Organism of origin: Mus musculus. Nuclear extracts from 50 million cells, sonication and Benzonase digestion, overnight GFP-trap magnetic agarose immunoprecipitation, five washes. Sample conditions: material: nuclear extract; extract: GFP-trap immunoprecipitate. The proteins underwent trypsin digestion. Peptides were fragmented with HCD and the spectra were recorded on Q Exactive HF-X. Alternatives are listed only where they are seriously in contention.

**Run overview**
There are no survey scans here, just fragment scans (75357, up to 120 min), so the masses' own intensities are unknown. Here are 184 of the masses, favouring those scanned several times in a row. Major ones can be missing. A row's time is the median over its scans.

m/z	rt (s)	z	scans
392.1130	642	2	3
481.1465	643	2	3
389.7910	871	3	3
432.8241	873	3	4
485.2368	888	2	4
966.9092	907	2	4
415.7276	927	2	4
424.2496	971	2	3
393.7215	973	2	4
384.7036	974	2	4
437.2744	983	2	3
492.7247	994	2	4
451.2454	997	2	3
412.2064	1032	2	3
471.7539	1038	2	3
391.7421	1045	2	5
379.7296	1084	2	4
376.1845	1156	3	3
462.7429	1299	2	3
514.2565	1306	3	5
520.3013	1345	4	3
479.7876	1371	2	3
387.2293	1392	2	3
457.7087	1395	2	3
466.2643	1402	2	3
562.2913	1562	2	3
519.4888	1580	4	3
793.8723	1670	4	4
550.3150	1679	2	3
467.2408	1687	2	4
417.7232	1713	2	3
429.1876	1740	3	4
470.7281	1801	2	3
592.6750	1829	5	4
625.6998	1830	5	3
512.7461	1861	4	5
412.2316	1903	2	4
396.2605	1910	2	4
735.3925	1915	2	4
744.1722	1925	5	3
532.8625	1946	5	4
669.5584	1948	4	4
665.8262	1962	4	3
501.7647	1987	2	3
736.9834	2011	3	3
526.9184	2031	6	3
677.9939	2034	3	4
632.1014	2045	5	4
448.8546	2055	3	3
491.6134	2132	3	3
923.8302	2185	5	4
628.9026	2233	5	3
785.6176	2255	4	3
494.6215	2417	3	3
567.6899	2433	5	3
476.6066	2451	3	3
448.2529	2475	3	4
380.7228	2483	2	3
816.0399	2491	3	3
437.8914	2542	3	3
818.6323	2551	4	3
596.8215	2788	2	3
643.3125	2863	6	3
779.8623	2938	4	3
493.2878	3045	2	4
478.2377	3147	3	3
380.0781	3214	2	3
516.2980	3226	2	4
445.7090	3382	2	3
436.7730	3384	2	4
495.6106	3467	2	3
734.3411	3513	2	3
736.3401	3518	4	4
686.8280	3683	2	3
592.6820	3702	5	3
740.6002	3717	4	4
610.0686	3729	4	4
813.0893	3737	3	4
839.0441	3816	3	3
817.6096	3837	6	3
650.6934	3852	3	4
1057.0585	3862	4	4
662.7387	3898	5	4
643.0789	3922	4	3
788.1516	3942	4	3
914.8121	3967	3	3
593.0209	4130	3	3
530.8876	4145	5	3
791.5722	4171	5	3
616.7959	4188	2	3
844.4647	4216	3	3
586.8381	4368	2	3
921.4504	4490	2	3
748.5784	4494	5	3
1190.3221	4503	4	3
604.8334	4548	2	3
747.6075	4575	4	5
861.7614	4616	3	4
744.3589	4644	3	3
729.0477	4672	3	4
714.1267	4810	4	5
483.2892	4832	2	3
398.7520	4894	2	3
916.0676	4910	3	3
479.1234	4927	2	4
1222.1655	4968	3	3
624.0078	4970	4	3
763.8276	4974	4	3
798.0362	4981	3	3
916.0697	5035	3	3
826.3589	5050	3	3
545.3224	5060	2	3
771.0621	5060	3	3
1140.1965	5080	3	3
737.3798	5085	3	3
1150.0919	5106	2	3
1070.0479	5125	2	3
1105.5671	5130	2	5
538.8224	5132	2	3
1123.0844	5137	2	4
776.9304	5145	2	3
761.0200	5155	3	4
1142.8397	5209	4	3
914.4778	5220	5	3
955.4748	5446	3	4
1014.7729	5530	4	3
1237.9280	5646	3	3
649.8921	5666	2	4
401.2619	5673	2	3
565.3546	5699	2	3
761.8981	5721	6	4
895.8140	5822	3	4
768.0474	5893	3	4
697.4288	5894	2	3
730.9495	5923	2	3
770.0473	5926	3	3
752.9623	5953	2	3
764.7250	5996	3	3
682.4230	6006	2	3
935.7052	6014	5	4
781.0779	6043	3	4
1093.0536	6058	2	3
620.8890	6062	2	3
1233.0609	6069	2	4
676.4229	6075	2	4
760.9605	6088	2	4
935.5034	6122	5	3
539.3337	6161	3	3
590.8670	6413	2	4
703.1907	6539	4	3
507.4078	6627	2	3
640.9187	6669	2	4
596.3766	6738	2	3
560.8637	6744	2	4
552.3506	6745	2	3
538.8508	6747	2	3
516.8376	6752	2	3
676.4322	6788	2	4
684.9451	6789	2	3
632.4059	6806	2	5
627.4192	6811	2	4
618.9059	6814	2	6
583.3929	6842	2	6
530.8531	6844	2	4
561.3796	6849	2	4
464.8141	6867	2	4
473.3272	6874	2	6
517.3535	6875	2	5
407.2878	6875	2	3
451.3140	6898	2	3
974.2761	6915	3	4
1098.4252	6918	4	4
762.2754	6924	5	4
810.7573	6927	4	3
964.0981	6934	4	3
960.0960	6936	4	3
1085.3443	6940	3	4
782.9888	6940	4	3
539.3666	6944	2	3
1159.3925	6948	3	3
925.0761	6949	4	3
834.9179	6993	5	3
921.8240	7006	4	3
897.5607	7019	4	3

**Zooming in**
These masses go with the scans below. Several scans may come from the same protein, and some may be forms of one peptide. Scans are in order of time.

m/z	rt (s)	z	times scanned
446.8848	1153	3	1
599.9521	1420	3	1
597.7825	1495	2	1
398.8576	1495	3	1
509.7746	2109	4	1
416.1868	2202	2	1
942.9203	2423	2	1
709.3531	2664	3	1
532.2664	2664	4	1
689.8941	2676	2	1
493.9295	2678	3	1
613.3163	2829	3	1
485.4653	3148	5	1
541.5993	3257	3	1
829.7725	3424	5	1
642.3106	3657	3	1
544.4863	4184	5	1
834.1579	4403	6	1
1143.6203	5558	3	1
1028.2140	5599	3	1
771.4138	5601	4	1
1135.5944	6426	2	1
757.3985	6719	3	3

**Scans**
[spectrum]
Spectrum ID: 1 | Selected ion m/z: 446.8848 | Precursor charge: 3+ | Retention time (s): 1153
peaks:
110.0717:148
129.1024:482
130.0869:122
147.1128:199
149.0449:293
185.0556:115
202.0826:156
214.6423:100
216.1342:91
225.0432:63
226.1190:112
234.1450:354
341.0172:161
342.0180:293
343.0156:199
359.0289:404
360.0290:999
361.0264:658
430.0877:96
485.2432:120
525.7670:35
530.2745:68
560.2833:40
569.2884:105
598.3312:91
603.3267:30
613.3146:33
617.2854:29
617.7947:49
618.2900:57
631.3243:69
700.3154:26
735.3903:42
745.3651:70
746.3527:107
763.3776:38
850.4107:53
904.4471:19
Suggested sequence: SNSSIDHLGGHSK
How sure: 99%
Source protein: Protein Shroom2 (Shroom2, A2ALU4)
Assignments: 129.1024 y1-H2O; 234.1450 y2; 147.1128 y1; 202.0826 b2; 110.0717 imm. H; 130.0869 y1-NH3; 485.2432 y5; 185.0556 b2-NH3; 569.2884 y11 2+; 598.3312 y6; 216.1342 y2-H2O; 850.4107 y8; 617.7947 y12-NH3 2+; 735.3903 y7; 560.2833 y11-H2O 2+; 525.7670 y10 2+

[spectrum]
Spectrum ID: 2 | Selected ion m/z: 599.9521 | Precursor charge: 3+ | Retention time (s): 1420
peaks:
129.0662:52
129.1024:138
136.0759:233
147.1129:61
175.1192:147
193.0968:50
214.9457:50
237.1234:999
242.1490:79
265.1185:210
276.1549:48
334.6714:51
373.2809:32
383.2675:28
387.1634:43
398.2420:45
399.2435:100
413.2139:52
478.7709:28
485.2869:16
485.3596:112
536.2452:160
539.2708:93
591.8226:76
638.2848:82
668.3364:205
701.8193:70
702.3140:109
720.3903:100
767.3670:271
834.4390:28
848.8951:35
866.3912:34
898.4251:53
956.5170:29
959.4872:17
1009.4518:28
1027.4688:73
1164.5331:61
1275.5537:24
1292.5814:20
Suggested sequence: TYLQQHEETPASHEK
How sure: 99%
Source protein: Protein Shroom2 (Shroom2, A2ALU4)
Assignments: 237.1234 a2; 767.3670 y13 2+; 136.0759 imm. Y; 265.1185 b2; 668.3364 y6; 129.1024 y1-H2O; 702.3140 y12-NH3 2+; 638.2848 y11-NH3 2+; 242.1490 int LQ; 1027.4688 y9; 701.8193 y12-H2O 2+; 147.1129 y1; 1164.5331 y10; 898.4251 y8; 413.2139 y3; 334.6714 y6 2+; 276.1549 y2; 848.8951 y14 2+; 1009.4518 y9-H2O; 1275.5537 y11-NH3; 1292.5814 y11

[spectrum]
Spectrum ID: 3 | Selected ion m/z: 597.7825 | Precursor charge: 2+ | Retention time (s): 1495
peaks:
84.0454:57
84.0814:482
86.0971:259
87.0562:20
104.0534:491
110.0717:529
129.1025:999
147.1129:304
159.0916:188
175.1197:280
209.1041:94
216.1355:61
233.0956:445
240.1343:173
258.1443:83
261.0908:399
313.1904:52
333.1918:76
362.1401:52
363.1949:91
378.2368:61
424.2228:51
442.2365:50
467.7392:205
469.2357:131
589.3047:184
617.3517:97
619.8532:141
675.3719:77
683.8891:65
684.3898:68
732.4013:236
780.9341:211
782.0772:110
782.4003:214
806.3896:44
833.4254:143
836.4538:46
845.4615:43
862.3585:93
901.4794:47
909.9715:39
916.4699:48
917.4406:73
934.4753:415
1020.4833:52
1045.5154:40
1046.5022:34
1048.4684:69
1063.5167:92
Suggested sequence: METTDRQWK
How sure: 99%
Source protein: Protein Shroom2 (Shroom2, A2ALU4)
Assignments: 129.1025 y1-H2O; 104.0534 imm. M; 84.0814 imm. K-NH3; 233.0956 a2; 934.4753 y7; 261.0908 b2; 147.1129 y1; 467.7392 y7 2+; 159.0916 imm. W; 833.4254 y6; 617.3517 y4; 1063.5167 y8; 333.1918 y2; 917.4406 y7-NH3; 84.0454 imm. E-H2O; 362.1401 b3; 916.4699 y7-H2O; 1045.5154 y8-H2O

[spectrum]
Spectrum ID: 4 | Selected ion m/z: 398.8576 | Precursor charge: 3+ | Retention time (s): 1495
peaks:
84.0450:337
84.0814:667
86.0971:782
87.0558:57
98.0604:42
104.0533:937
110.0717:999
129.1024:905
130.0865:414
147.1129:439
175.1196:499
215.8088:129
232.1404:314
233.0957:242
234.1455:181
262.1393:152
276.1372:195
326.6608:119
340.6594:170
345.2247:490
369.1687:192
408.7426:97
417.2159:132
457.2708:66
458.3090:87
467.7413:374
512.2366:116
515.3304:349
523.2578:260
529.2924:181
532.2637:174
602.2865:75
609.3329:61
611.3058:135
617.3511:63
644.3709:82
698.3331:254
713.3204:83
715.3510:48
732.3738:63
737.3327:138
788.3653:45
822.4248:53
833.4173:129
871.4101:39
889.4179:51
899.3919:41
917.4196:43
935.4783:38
Same neutral mass as scan 3, in a different charge state and at about the same time. The peaks in common include scan 3's y1, y4, y6 and y7 2+.
Suggested sequence: METTDRQWK
How sure: 99%
Source protein: Protein Shroom2 (Shroom2, A2ALU4)
Assignments: 104.0533 imm. M; 129.1024 y1-H2O; 84.0814 imm. K-NH3; 147.1129 y1; 130.0865 y1-NH3; 467.7413 y7 2+; 84.0450 imm. E-H2O; 523.2578 y8-H2O 2+; 233.0957 a2; 532.2637 y8 2+; 417.2159 y6 2+; 833.4173 y6; 732.3738 y5; 617.3511 y4; 715.3510 y5-NH3
Probable co-eluting peptide: HRQEEGLLGR, charge 3, m/z 398.88; its peaks: 175.1196 y1; 232.1404 y2; 345.2247 y3; 458.3090 y4; 515.3304 y5; 644.3709 y6; 737.3327 b6

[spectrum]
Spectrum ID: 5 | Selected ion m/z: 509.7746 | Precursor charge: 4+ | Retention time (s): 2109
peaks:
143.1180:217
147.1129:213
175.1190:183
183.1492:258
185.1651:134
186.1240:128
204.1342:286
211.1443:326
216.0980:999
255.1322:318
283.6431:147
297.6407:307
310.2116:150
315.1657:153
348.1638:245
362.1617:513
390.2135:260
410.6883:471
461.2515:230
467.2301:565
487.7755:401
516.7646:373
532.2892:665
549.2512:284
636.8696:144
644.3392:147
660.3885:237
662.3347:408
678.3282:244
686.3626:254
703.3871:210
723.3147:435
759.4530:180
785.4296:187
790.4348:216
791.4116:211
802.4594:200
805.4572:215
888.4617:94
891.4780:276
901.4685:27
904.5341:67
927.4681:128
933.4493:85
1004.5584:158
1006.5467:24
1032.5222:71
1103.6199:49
Suggested sequence: GGREHGEPLVITKIEEGSK
How sure: 98%
Source protein: Protein Shroom2 (Shroom2, A2ALU4)
Assignments: 467.2301 b9 2+; 362.1617 b7 2+; 410.6883 b8 2+; 723.3147 b7; 662.3347 y6; 516.7646 b10 2+; 297.6407 b6 2+; 549.2512 y5; 891.4780 y8; 790.4348 y7; 147.1129 y1; 1004.5584 y9; 310.2116 int PLV; 933.4493 b9; 1032.5222 b10; 1103.6199 y10

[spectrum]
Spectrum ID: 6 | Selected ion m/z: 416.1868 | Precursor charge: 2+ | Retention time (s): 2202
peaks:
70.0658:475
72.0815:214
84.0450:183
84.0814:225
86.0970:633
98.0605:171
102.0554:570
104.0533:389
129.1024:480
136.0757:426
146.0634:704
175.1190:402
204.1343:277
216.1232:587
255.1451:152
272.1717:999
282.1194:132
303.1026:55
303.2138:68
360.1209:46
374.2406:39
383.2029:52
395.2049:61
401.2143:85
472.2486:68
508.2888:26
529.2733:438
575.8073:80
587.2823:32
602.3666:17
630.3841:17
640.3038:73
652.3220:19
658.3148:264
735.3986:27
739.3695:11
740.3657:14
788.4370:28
Suggested sequence: (ac)-MEGAEPR
How sure: 99%
Source protein: Protein Shroom2 (Shroom2, A2ALU4)
Assignments: 272.1717 y2; 146.0634 a1; 102.0554 imm. E; 70.0658 imm. P; 529.2733 y5; 175.1190 y1; 104.0533 imm. M; 658.3148 y6; 84.0450 imm. E-H2O; 255.1451 y2-NH3; 401.2143 y3; 640.3038 y6-H2O; 472.2486 y4; 303.1026 b2; 383.2029 y3-H2O; 360.1209 b3

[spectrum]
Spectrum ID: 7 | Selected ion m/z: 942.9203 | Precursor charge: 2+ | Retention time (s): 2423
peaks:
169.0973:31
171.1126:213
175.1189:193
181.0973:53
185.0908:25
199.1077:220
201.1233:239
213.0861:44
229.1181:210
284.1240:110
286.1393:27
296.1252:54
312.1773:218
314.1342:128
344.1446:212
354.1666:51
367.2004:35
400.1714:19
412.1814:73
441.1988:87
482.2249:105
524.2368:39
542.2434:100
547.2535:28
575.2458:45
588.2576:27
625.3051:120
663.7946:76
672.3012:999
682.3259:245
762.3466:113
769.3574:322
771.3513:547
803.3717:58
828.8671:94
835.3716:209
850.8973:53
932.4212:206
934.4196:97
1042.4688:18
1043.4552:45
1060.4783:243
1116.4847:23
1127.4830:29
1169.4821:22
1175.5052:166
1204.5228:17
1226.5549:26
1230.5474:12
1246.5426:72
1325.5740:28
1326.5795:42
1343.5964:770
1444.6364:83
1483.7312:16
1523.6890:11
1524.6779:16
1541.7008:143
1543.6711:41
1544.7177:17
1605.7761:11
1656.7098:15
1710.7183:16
Suggested sequence: DLDPTPADQYSGPSEHR
How sure: 99%
Source protein: Protein Shroom2 (Shroom2, A2ALU4)
Assignments: 672.3012 y12 2+; 1343.5964 y12; 771.3513 y14 2+; 769.3574 y7; 682.3259 y6; 1060.4783 y9; 201.1233 a2; 199.1077 int PT; 312.1773 y2; 171.1126 int PT-CO; 344.1446 b3; 229.1181 b2; 932.4212 y8; 175.1189 y1; 1175.5052 y10; 1541.7008 y14; 314.1342 int DPT; 625.3051 y5; 762.3466 y14-H2O 2+; 284.1240 int PAD; 482.2249 int PTPAD; 542.2434 b5; 828.8671 y15 2+; 441.1988 b4; 663.7946 y12-NH3 2+; 412.1814 int PADQ; 1246.5426 y11; 296.1252 int DPT-H2O; 181.0973 int PT-H2O; 1043.4552 y9-NH3; 575.2458 int PADQY; 213.0861 int DP; 1326.5795 y12-NH3; 524.2368 b5-H2O; 169.0973 int PA; 1325.5740 y12-H2O; 588.2576 y10 2+; 185.0908 int PS; 1116.4847 b10; 1042.4688 y9-H2O; 1524.6779 y14-NH3; 1710.7183 b16; 1656.7098 y15; 1523.6890 y14-H2O

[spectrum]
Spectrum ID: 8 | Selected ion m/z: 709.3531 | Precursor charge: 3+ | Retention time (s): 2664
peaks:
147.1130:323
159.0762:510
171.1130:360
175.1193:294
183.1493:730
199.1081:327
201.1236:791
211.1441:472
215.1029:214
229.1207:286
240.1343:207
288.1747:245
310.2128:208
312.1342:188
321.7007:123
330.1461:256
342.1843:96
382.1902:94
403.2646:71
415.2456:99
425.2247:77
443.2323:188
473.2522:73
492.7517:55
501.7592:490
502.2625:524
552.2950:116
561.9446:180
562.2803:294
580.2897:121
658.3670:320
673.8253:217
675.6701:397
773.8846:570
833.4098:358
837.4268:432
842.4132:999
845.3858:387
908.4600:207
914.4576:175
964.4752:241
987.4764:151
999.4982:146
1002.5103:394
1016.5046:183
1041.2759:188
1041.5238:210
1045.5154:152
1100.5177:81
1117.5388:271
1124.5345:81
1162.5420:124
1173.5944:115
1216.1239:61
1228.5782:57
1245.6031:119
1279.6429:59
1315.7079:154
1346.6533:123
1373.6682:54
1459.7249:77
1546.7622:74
Suggested sequence: TPMLHSLTQDGTWRPGNSK
How sure: 99%
Source protein: Protein Shroom2 (Shroom2, A2ALU4)
Assignments: 842.4132 y15 2+; 201.1236 int SL; 773.8846 y14 2+; 502.2625 y5; 159.0762 int GT; 501.7592 y9 2+; 675.6701 y18 3+; 1002.5103 y9; 171.1130 a2; 833.4098 y15-H2O 2+; 199.1081 b2; 147.1130 y1; 658.3670 y6; 562.2803 b5-H2O; 1117.5388 y10; 330.1461 b3; 964.4752 y17 2+; 673.8253 y12 2+; 312.1342 b3-H2O; 443.2323 b4; 1346.6533 y12; 580.2897 b5; 1245.6031 y11; 552.2950 a5; 342.1843 int PML; 382.1902 int MLH; 1100.5177 y10-NH3; 1124.5345 b10; 1459.7249 y13; 425.2247 b4-H2O; 1546.7622 y14; 473.2522 y8 2+; 1228.5782 y11-NH3; 492.7517 y9-H2O 2+

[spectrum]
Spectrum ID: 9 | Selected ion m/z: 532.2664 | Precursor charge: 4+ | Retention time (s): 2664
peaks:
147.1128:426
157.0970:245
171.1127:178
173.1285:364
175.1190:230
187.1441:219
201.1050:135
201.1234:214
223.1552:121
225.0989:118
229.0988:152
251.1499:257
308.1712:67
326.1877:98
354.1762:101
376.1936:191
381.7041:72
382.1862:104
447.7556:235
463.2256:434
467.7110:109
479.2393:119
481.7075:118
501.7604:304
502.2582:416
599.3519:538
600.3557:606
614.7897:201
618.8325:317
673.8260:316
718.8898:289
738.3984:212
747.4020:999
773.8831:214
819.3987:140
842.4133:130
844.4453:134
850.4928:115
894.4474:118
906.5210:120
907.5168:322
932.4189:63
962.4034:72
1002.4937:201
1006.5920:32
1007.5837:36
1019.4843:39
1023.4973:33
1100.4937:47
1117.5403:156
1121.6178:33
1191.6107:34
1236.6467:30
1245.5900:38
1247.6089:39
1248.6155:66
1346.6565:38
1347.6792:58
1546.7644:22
The same neutral mass as scan 8, in a different charge state and at about the same time. Recurring here: that scan's y9 2+, y10, y11, y12, y12 2+, y14, y14 2+ and y15 2+.
Suggested sequence: TPMLHSLTQDGTWRPGNSK
How sure: 99%
Source protein: Protein Shroom2 (Shroom2, A2ALU4)
Assignments: 147.1128 y1; 502.2582 y5; 673.8260 y12 2+; 501.7604 y9 2+; 773.8831 y14 2+; 614.7897 y11-NH3 2+; 171.1127 a2; 1117.5403 y10; 844.4453 y7; 842.4133 y15 2+; 381.7041 b7-H2O 2+; 1346.6565 y12; 1245.5900 y11; 1546.7644 y14

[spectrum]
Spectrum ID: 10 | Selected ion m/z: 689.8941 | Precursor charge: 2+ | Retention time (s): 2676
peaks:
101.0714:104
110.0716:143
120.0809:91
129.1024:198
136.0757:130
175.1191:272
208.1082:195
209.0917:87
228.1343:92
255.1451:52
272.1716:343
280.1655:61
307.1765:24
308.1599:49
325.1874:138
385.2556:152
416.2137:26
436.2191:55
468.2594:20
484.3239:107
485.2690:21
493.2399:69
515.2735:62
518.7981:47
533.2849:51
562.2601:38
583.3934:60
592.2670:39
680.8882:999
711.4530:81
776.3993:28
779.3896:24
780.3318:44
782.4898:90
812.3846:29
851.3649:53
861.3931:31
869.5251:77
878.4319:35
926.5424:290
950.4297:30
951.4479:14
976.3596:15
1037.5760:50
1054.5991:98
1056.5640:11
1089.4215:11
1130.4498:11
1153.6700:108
Suggested sequence: QPVQGSAQVVIPR
How sure: 99%
Source protein: Protein Shroom2 (Shroom2, A2ALU4)
Assignments: 680.8882 prec-H2O 2+; 272.1716 y2; 926.5424 y9; 175.1191 y1; 208.1082 b2-H2O; 385.2556 y3; 325.1874 b3; 1153.6700 y11; 484.3239 y4; 101.0714 a1; 1054.5991 y10; 228.1343 int VQ; 782.4898 y7; 209.0917 b2-NH3; 711.4530 y6; 869.5251 y8; 493.2399 b5-NH3; 583.3934 y5; 436.2191 b4-NH3; 255.1451 y2-NH3; 1037.5760 y10-NH3; 308.1599 b3-NH3; 518.7981 y10-H2O 2+; 878.4319 b9-NH3; 307.1765 b3-H2O

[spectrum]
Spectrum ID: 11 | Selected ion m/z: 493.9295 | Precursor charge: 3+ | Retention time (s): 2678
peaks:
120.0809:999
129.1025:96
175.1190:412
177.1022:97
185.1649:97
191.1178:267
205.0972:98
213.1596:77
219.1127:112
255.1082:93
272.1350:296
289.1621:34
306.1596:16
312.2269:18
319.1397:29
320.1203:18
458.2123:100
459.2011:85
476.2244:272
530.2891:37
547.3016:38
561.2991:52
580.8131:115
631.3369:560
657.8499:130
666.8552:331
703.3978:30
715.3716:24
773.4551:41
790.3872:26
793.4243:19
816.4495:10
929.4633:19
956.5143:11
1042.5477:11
Suggested sequence: FATTLRNEIQMR
How sure: 99%
Source protein: Protein Shroom2 (Shroom2, A2ALU4)
Assignments: 120.0809 imm. F; 631.3369 y10 2+; 175.1190 y1; 666.8552 y11 2+; 191.1178 a2; 657.8499 y11-H2O 2+; 580.8131 y9 2+; 219.1127 b2; 547.3016 y4; 530.2891 y8 2+; 790.3872 y6; 929.4633 y7-NH3; 306.1596 y2; 1042.5477 y8-NH3

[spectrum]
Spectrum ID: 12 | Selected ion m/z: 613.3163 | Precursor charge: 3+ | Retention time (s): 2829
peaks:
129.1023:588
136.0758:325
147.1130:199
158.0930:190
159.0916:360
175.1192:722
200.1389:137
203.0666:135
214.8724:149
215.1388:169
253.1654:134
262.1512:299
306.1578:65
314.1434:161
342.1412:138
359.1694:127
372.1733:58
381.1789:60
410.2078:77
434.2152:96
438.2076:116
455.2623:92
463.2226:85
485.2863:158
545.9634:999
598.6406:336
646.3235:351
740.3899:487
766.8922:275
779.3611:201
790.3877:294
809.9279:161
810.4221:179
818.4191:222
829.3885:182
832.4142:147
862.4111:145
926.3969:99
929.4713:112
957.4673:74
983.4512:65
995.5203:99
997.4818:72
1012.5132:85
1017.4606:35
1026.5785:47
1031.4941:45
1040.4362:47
Against scan 11, the neutral mass is about 358.16 Da heavier. Shared peaks include that scan's y1, y2 and y6.
Suggested sequence: SDRFATTLRNEIQMR
How sure: 99%
Source protein: Protein Shroom2 (Shroom2, A2ALU4)
Assignments: 545.9634 y13 3+; 175.1192 y1; 740.3899 y12 2+; 646.3235 b11 2+; 790.3877 y6; 766.8922 b13 2+; 779.3611 b7; 158.0930 y1-NH3; 810.4221 y13-NH3 2+ iso1; 809.9279 y13-NH3 2+; 485.2863 int TLRN; 832.4142 b14 2+; 342.1412 b3-NH3; 203.0666 b2; 359.1694 b3; 929.4713 y7-NH3; 434.2152 y3; 306.1578 y2; 381.1789 b7-H2O 2+

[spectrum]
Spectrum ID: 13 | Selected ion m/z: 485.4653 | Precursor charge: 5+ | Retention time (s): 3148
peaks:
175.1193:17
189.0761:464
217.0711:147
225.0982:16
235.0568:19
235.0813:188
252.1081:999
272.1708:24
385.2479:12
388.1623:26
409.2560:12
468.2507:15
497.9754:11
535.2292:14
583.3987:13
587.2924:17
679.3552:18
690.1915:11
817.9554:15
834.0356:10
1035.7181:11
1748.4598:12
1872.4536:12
Against scan 10, this peptide measures about 1044.52 Da heavier. Recurring here: scan 10's y1, y2 and y5.
Suggested sequence: SHYFPGSLRQPVQGSAQVVIPR
How sure: 90%
Source protein: Protein Shroom2 (Shroom2, A2ALU4)
Assignments: 388.1623 b3; 272.1708 y2; 175.1193 y1; 587.2924 b10 2+; 225.0982 b2; 535.2292 b4; 583.3987 y5

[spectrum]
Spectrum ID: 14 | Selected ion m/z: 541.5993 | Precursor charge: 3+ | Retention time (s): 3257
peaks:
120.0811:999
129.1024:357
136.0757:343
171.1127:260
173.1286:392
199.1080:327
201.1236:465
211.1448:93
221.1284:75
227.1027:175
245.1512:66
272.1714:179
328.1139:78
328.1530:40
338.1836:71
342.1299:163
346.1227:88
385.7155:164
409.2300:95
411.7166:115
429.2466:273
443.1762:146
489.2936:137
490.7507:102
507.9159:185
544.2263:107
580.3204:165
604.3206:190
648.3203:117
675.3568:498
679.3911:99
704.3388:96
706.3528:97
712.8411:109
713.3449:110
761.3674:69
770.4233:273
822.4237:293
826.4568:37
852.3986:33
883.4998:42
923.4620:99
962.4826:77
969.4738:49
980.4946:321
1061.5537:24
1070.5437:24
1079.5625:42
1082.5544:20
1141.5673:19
Suggested sequence: TPEDTVGTFADRWK
How sure: 99%
Source protein: Protein Shroom2 (Shroom2, A2ALU4)
Assignments: 120.0811 imm. F; 675.3568 y5; 201.1236 int TV; 173.1286 int TV-CO; 129.1024 y1-H2O; 199.1080 b2; 980.4946 y8; 822.4237 y6; 171.1127 a2; 604.3206 y4; 507.9159 y13 3+; 227.1027 int PE; 342.1299 int PED; 443.1762 b4; 489.2936 y3; 648.3203 y11 2+; 411.7166 y6 2+; 713.3449 y12 2+ iso1; 712.8411 y12 2+; 544.2263 b5; 490.7507 y8 2+; 923.4620 y7; 704.3388 y12-NH3 2+; 346.1227 int EDT; 328.1139 int EDT-H2O; 962.4826 y8-H2O; 338.1836 y5 2+; 761.3674 y13 2+; 245.1512 y3 2+; 1079.5625 y9; 328.1530 b3; 1061.5537 y9-H2O

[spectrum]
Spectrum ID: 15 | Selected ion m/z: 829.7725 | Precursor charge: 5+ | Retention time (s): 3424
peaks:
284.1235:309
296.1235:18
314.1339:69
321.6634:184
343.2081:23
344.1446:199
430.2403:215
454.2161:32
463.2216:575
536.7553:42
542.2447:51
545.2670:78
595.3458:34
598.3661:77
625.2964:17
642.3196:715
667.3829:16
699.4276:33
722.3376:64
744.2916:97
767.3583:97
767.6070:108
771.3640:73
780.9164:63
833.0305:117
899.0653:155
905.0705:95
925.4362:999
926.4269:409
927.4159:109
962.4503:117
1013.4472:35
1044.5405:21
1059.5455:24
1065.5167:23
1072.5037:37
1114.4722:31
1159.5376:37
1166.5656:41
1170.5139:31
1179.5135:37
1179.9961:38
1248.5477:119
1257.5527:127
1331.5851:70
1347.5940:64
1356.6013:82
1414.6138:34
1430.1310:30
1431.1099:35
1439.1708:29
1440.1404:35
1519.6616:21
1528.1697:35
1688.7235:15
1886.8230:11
Suggested sequence: DLDPTPADQYSGPSEHRTFDHSASSSLSSFPGEPDSAPR
How sure: 90%
Source protein: Protein Shroom2 (Shroom2, A2ALU4)
Assignments: 925.4362 y9; 642.3196 y6; 463.2216 y9 2+; 284.1235 int PAD; 430.2403 y4; 344.1446 b3; 321.6634 y6 2+; 767.3583 y15 2+; 545.2670 y5; 771.3640 y7; 314.1339 int DPT; 542.2447 b5; 536.7553 y10 2+; 1072.5037 y10; 1159.5376 y11; 1528.1697 b29-H2O 2+; 454.2161 y9-H2O 2+; 343.2081 y3; 296.1235 int DPT-H2O; 625.2964 y6-NH3

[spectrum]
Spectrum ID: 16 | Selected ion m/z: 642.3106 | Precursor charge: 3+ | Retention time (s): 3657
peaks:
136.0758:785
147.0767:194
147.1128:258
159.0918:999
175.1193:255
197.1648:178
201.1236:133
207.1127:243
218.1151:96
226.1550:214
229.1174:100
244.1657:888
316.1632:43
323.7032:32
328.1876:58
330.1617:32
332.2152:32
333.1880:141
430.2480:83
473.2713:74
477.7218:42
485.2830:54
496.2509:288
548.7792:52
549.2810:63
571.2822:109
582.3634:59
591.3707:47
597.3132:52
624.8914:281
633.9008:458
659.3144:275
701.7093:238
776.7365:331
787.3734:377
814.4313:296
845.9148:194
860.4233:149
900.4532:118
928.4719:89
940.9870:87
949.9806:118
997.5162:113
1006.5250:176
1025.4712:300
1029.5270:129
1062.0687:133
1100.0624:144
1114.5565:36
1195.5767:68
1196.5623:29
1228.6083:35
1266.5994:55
Suggested sequence: AYQDRYLDLGAYYSAR
How sure: 99%
Source protein: NADH dehydrogenase [ubiquinone] 1 beta subcomplex subunit 10 (Ndufb10, Q9DCS9)
Assignments: 136.0758 imm. Y; 787.3734 y7; 1025.4712 b8; 496.2509 y4; 659.3144 y5; 175.1193 y1; 207.1127 a2; 845.9148 y14 2+; 333.1880 y3; 900.4532 y8; 1195.5767 b10; 1266.5994 b11; 316.1632 y3-NH3; 330.1617 y5 2+

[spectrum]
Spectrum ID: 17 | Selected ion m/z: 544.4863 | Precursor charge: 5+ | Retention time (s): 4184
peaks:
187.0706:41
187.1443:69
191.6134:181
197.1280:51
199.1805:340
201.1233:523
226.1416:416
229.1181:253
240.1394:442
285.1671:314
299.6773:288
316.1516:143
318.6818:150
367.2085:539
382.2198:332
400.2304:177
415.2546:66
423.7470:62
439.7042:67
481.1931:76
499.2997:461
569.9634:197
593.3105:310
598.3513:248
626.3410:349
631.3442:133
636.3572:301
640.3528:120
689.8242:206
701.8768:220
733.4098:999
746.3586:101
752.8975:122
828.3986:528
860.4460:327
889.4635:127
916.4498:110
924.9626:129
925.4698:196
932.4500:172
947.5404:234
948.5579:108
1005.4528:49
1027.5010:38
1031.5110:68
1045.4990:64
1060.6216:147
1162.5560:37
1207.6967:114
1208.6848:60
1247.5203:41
Suggested sequence: ARGPPFSDLASM(ox)QHFITLPHVQPR
How sure: 99%
Source protein: Protein Shroom2 (Shroom2, A2ALU4)
Assignments: 733.4098 y6; 367.2085 y6 2+; 828.3986 b8; 201.1233 int DL-CO; 499.2997 y4; 240.1394 b5 2+; 626.3410 b6; 382.2198 b4; 285.1671 b3; 593.3105 y15 3+; 636.3572 y5; 229.1181 int DL; 947.5404 y8; 191.6134 b4 2+; 400.2304 y3; 318.6818 y5 2+; 1060.6216 y9; 316.1516 int SDL; 889.4635 y15 2+; 1207.6967 y10; 423.7470 y7 2+

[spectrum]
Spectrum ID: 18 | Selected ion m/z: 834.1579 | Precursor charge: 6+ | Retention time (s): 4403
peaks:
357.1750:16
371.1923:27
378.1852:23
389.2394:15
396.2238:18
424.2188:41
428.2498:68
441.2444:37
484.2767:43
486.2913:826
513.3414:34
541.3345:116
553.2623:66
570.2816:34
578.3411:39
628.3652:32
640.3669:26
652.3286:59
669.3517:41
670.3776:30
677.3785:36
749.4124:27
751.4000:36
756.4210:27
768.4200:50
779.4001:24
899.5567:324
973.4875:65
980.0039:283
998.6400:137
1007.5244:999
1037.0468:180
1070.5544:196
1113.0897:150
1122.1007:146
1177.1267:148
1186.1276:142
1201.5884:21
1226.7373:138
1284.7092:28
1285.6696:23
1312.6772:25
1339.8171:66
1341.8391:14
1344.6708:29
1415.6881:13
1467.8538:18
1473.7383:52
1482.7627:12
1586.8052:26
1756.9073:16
Suggested sequence: no confident match
Several fragments fit a peptide of similar m/z: KEGLISQDGSSLEALLRTDPLEK, charge 3, m/z 833.78; its peaks: 389.2394 y3; 428.2498 b4; 486.2913 y4; 541.3345 b5; 628.3652 b6; 756.4210 b7; 1284.7092 y11; 1344.6708 b13

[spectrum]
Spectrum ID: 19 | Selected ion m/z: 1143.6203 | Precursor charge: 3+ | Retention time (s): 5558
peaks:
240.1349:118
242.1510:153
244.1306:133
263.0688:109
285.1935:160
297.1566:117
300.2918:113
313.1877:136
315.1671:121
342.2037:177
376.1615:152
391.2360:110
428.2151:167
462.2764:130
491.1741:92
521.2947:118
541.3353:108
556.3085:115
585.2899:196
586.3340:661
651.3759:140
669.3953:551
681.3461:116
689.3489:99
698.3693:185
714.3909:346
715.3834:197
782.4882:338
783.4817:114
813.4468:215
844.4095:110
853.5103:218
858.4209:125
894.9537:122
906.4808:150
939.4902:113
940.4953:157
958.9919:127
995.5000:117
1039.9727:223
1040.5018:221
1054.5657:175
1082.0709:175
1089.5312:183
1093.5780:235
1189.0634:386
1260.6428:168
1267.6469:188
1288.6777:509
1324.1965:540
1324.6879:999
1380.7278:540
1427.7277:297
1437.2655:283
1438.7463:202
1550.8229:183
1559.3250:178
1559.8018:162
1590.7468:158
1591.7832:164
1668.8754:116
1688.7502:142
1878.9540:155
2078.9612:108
Suggested sequence: AAAVDKLLAGDEIVAINDVSLSGFRQEAICLVK
How sure: 90%
Source protein: Protein Shroom2 (Shroom2, A2ALU4)
Assignments: 1324.6879 y25 2+ iso1; 669.3953 b7; 1380.7278 y26 2+; 1324.1965 y25 2+; 1288.6777 y24 2+; 782.4882 b8; 1427.7277 b28 2+; 1437.2655 y27 2+; 853.5103 b9; 1550.8229 y14; 342.2037 int EIV; 428.2151 b5; 285.1935 a4; 1878.9540 y17; 242.1510 int AAV; 651.3759 b7-H2O; 313.1877 b4; 462.2764 y4; 521.2947 y9-H2O 2+; 556.3085 b6

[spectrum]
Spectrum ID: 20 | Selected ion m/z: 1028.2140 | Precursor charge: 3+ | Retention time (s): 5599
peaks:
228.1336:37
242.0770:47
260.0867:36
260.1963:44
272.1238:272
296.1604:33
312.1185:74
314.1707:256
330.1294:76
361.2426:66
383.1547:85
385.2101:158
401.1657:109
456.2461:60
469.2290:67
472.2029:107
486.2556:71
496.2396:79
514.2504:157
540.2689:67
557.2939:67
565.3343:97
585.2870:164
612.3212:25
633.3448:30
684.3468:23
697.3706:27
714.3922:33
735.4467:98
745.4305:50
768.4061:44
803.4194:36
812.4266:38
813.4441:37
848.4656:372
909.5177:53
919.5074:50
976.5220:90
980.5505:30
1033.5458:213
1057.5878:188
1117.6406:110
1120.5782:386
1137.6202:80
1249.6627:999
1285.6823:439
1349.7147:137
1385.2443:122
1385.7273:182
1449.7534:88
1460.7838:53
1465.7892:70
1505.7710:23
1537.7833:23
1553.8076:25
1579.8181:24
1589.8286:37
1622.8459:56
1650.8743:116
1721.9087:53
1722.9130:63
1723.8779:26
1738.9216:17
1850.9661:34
Suggested sequence: LAEAEAPATDGVRLVEVQLSGGAPWGFTLK
How sure: 99%
Source protein: Protein Shroom2 (Shroom2, A2ALU4)
Assignments: 1249.6627 y24 2+; 1120.5782 y11; 848.4656 y7; 272.1238 int AEA; 314.1707 b3; 1033.5458 y10; 1057.5878 y20 2+; 585.2870 b6; 385.2101 b4; 514.2504 b5; 1349.7147 y26 2+; 1385.2443 y27 2+; 401.1657 int AEAE; 565.3343 y5; 976.5220 y9; 1449.7534 y28 2+; 496.2396 b5-H2O; 330.1294 int EAE; 312.1185 int EAE-H2O; 486.2556 a5; 557.2939 a6; 361.2426 y3; 1722.9130 b17 iso1; 456.2461 int VEVQ; 1622.8459 b16; 1460.7838 y14; 1721.9087 b17; 919.5074 y8; 260.1963 y2; 1589.8286 y15; 228.1336 int VQ; 296.1604 b3-H2O

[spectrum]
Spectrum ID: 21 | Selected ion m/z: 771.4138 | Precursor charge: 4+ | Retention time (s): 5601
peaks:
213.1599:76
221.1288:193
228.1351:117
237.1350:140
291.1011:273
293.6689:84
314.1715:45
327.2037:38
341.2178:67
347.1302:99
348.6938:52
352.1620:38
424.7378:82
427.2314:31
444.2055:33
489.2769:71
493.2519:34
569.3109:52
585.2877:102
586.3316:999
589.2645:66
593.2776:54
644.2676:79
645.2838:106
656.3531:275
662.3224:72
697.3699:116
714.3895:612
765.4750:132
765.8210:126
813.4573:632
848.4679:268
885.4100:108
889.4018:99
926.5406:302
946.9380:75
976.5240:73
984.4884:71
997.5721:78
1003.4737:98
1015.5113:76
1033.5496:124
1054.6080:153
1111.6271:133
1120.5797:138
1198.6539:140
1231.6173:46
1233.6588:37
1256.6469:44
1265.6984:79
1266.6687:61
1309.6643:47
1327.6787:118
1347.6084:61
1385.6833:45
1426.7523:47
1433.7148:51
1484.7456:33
Same neutral mass as scan 20, in a different charge state and at about the same time. The peaks in common include that scan's b3, b6, y7, y9, y10 and y11.
Suggested sequence: LAEAEAPATDGVRLVEVQLSGGAPWGFTLK
How sure: 60%
Source protein: Protein Shroom2 (Shroom2, A2ALU4), if the peptide is right
Assignments: 848.4679 y7; 1120.5797 y11; 1033.5496 y10; 585.2877 b6; 424.7378 y7 2+; 976.5240 y9; 314.1715 b3; 1233.6588 y12

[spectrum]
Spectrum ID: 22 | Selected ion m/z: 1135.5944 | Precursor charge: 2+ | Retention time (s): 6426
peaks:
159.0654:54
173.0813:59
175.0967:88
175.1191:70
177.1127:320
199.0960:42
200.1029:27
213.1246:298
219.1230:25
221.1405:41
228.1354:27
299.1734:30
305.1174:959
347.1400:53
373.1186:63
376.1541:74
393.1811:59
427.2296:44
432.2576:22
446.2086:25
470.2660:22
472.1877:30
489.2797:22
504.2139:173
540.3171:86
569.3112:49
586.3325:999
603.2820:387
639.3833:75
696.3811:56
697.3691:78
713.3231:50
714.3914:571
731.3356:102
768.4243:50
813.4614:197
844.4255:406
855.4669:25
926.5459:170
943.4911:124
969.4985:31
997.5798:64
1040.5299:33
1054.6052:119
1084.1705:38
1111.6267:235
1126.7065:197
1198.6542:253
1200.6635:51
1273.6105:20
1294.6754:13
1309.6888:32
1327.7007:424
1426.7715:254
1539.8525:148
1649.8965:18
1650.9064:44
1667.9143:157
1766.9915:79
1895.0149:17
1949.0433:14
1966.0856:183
Suggested sequence: SPWIETEIGYPAIINKEGPR
How sure: 65%
Source protein: Sulfotransferase (Sult2a2, Q3UEP5), if the peptide is right
Assignments: 586.3325 y5; 813.4614 y7; 926.5459 y8; 175.1191 y1; 997.5798 y9; 569.3112 y5-NH3; 1273.6105 b11

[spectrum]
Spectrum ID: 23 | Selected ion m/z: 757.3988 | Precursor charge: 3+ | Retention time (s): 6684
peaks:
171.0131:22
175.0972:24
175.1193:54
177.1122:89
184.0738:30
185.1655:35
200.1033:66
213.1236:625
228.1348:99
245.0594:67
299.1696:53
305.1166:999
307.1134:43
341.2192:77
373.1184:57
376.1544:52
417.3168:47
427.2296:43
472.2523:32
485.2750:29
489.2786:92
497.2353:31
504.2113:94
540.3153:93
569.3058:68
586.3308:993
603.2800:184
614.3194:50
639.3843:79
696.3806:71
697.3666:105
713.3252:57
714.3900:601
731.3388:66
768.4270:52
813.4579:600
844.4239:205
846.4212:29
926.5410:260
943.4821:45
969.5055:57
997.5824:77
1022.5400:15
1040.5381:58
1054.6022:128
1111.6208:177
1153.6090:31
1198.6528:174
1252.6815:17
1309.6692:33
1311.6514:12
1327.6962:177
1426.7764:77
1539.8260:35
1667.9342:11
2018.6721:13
Suggested sequence: SPWIETEIGYPAIINKEGPR
How sure: 90%
Source protein: Sulfotransferase (Sult2a2, Q3UEP5)
Assignments: 586.3308 y5; 813.4579 y7; 926.5410 y8; 997.5824 y9; 341.2192 int IIN; 569.3058 y5-NH3; 175.1193 y1; 1539.8260 y14-NH3; 485.2750 int INKE

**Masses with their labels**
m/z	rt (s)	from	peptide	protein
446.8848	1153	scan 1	SNSSIDHLGGHSK	Shroom2
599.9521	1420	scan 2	TYLQQHEETPASHEK	Shroom2
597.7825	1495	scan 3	METTDRQWK	Shroom2
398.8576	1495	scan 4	METTDRQWK	Shroom2
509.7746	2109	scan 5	GGREHGEPLVITKIEEGSK	Shroom2
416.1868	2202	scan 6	(ac)-MEGAEPR	Shroom2
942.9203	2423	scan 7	DLDPTPADQYSGPSEHR	Shroom2
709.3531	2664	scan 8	TPMLHSLTQDGTWRPGNSK	Shroom2
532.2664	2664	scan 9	TPMLHSLTQDGTWRPGNSK	Shroom2
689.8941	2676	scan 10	QPVQGSAQVVIPR	Shroom2
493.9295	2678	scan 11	FATTLRNEIQMR	Shroom2
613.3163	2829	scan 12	SDRFATTLRNEIQMR	Shroom2
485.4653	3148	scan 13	SHYFPGSLRQPVQGSAQVVIPR	Shroom2
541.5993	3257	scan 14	TPEDTVGTFADRWK	Shroom2
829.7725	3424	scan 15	DLDPTPADQYSGPSEHRTFDHSASSSLSSFPGEPDSAPR	Shroom2
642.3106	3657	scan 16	AYQDRYLDLGAYYSAR	Ndufb10
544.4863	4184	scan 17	ARGPPFSDLASM(ox)QHFITLPHVQPR	Shroom2
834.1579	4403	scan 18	no label	-
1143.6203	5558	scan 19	AAAVDKLLAGDEIVAINDVSLSGFRQEAICLVK	Shroom2
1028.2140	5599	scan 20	LAEAEAPATDGVRLVEVQLSGGAPWGFTLK	Shroom2
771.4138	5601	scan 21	LAEAEAPATDGVRLVEVQLSGGAPWGFTLK (uncertain)	Shroom2, if the peptide is right
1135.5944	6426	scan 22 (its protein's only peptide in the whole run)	SPWIETEIGYPAIINKEGPR (uncertain)	Sult2a2, if the peptide is right (rests on one peptide)
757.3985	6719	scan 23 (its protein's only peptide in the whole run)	SPWIETEIGYPAIINKEGPR	Sult2a2 (rests on one peptide)

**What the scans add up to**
- Scans 1, 2, 3, 4, 5, 6, 7, 8, 9, 10, 11, 12, 13, 14, 15, 17, 19 and 20: 16 peptides of Protein Shroom2 (Shroom2, A2ALU4). These scans cover residues 1-7, 13-94, 198-210, 341-364, 369-377, 493-514, 539-553, 606-624, 645-659, 722-760 and 820-833 of its 1481 residues. Scan 21 may belong here too.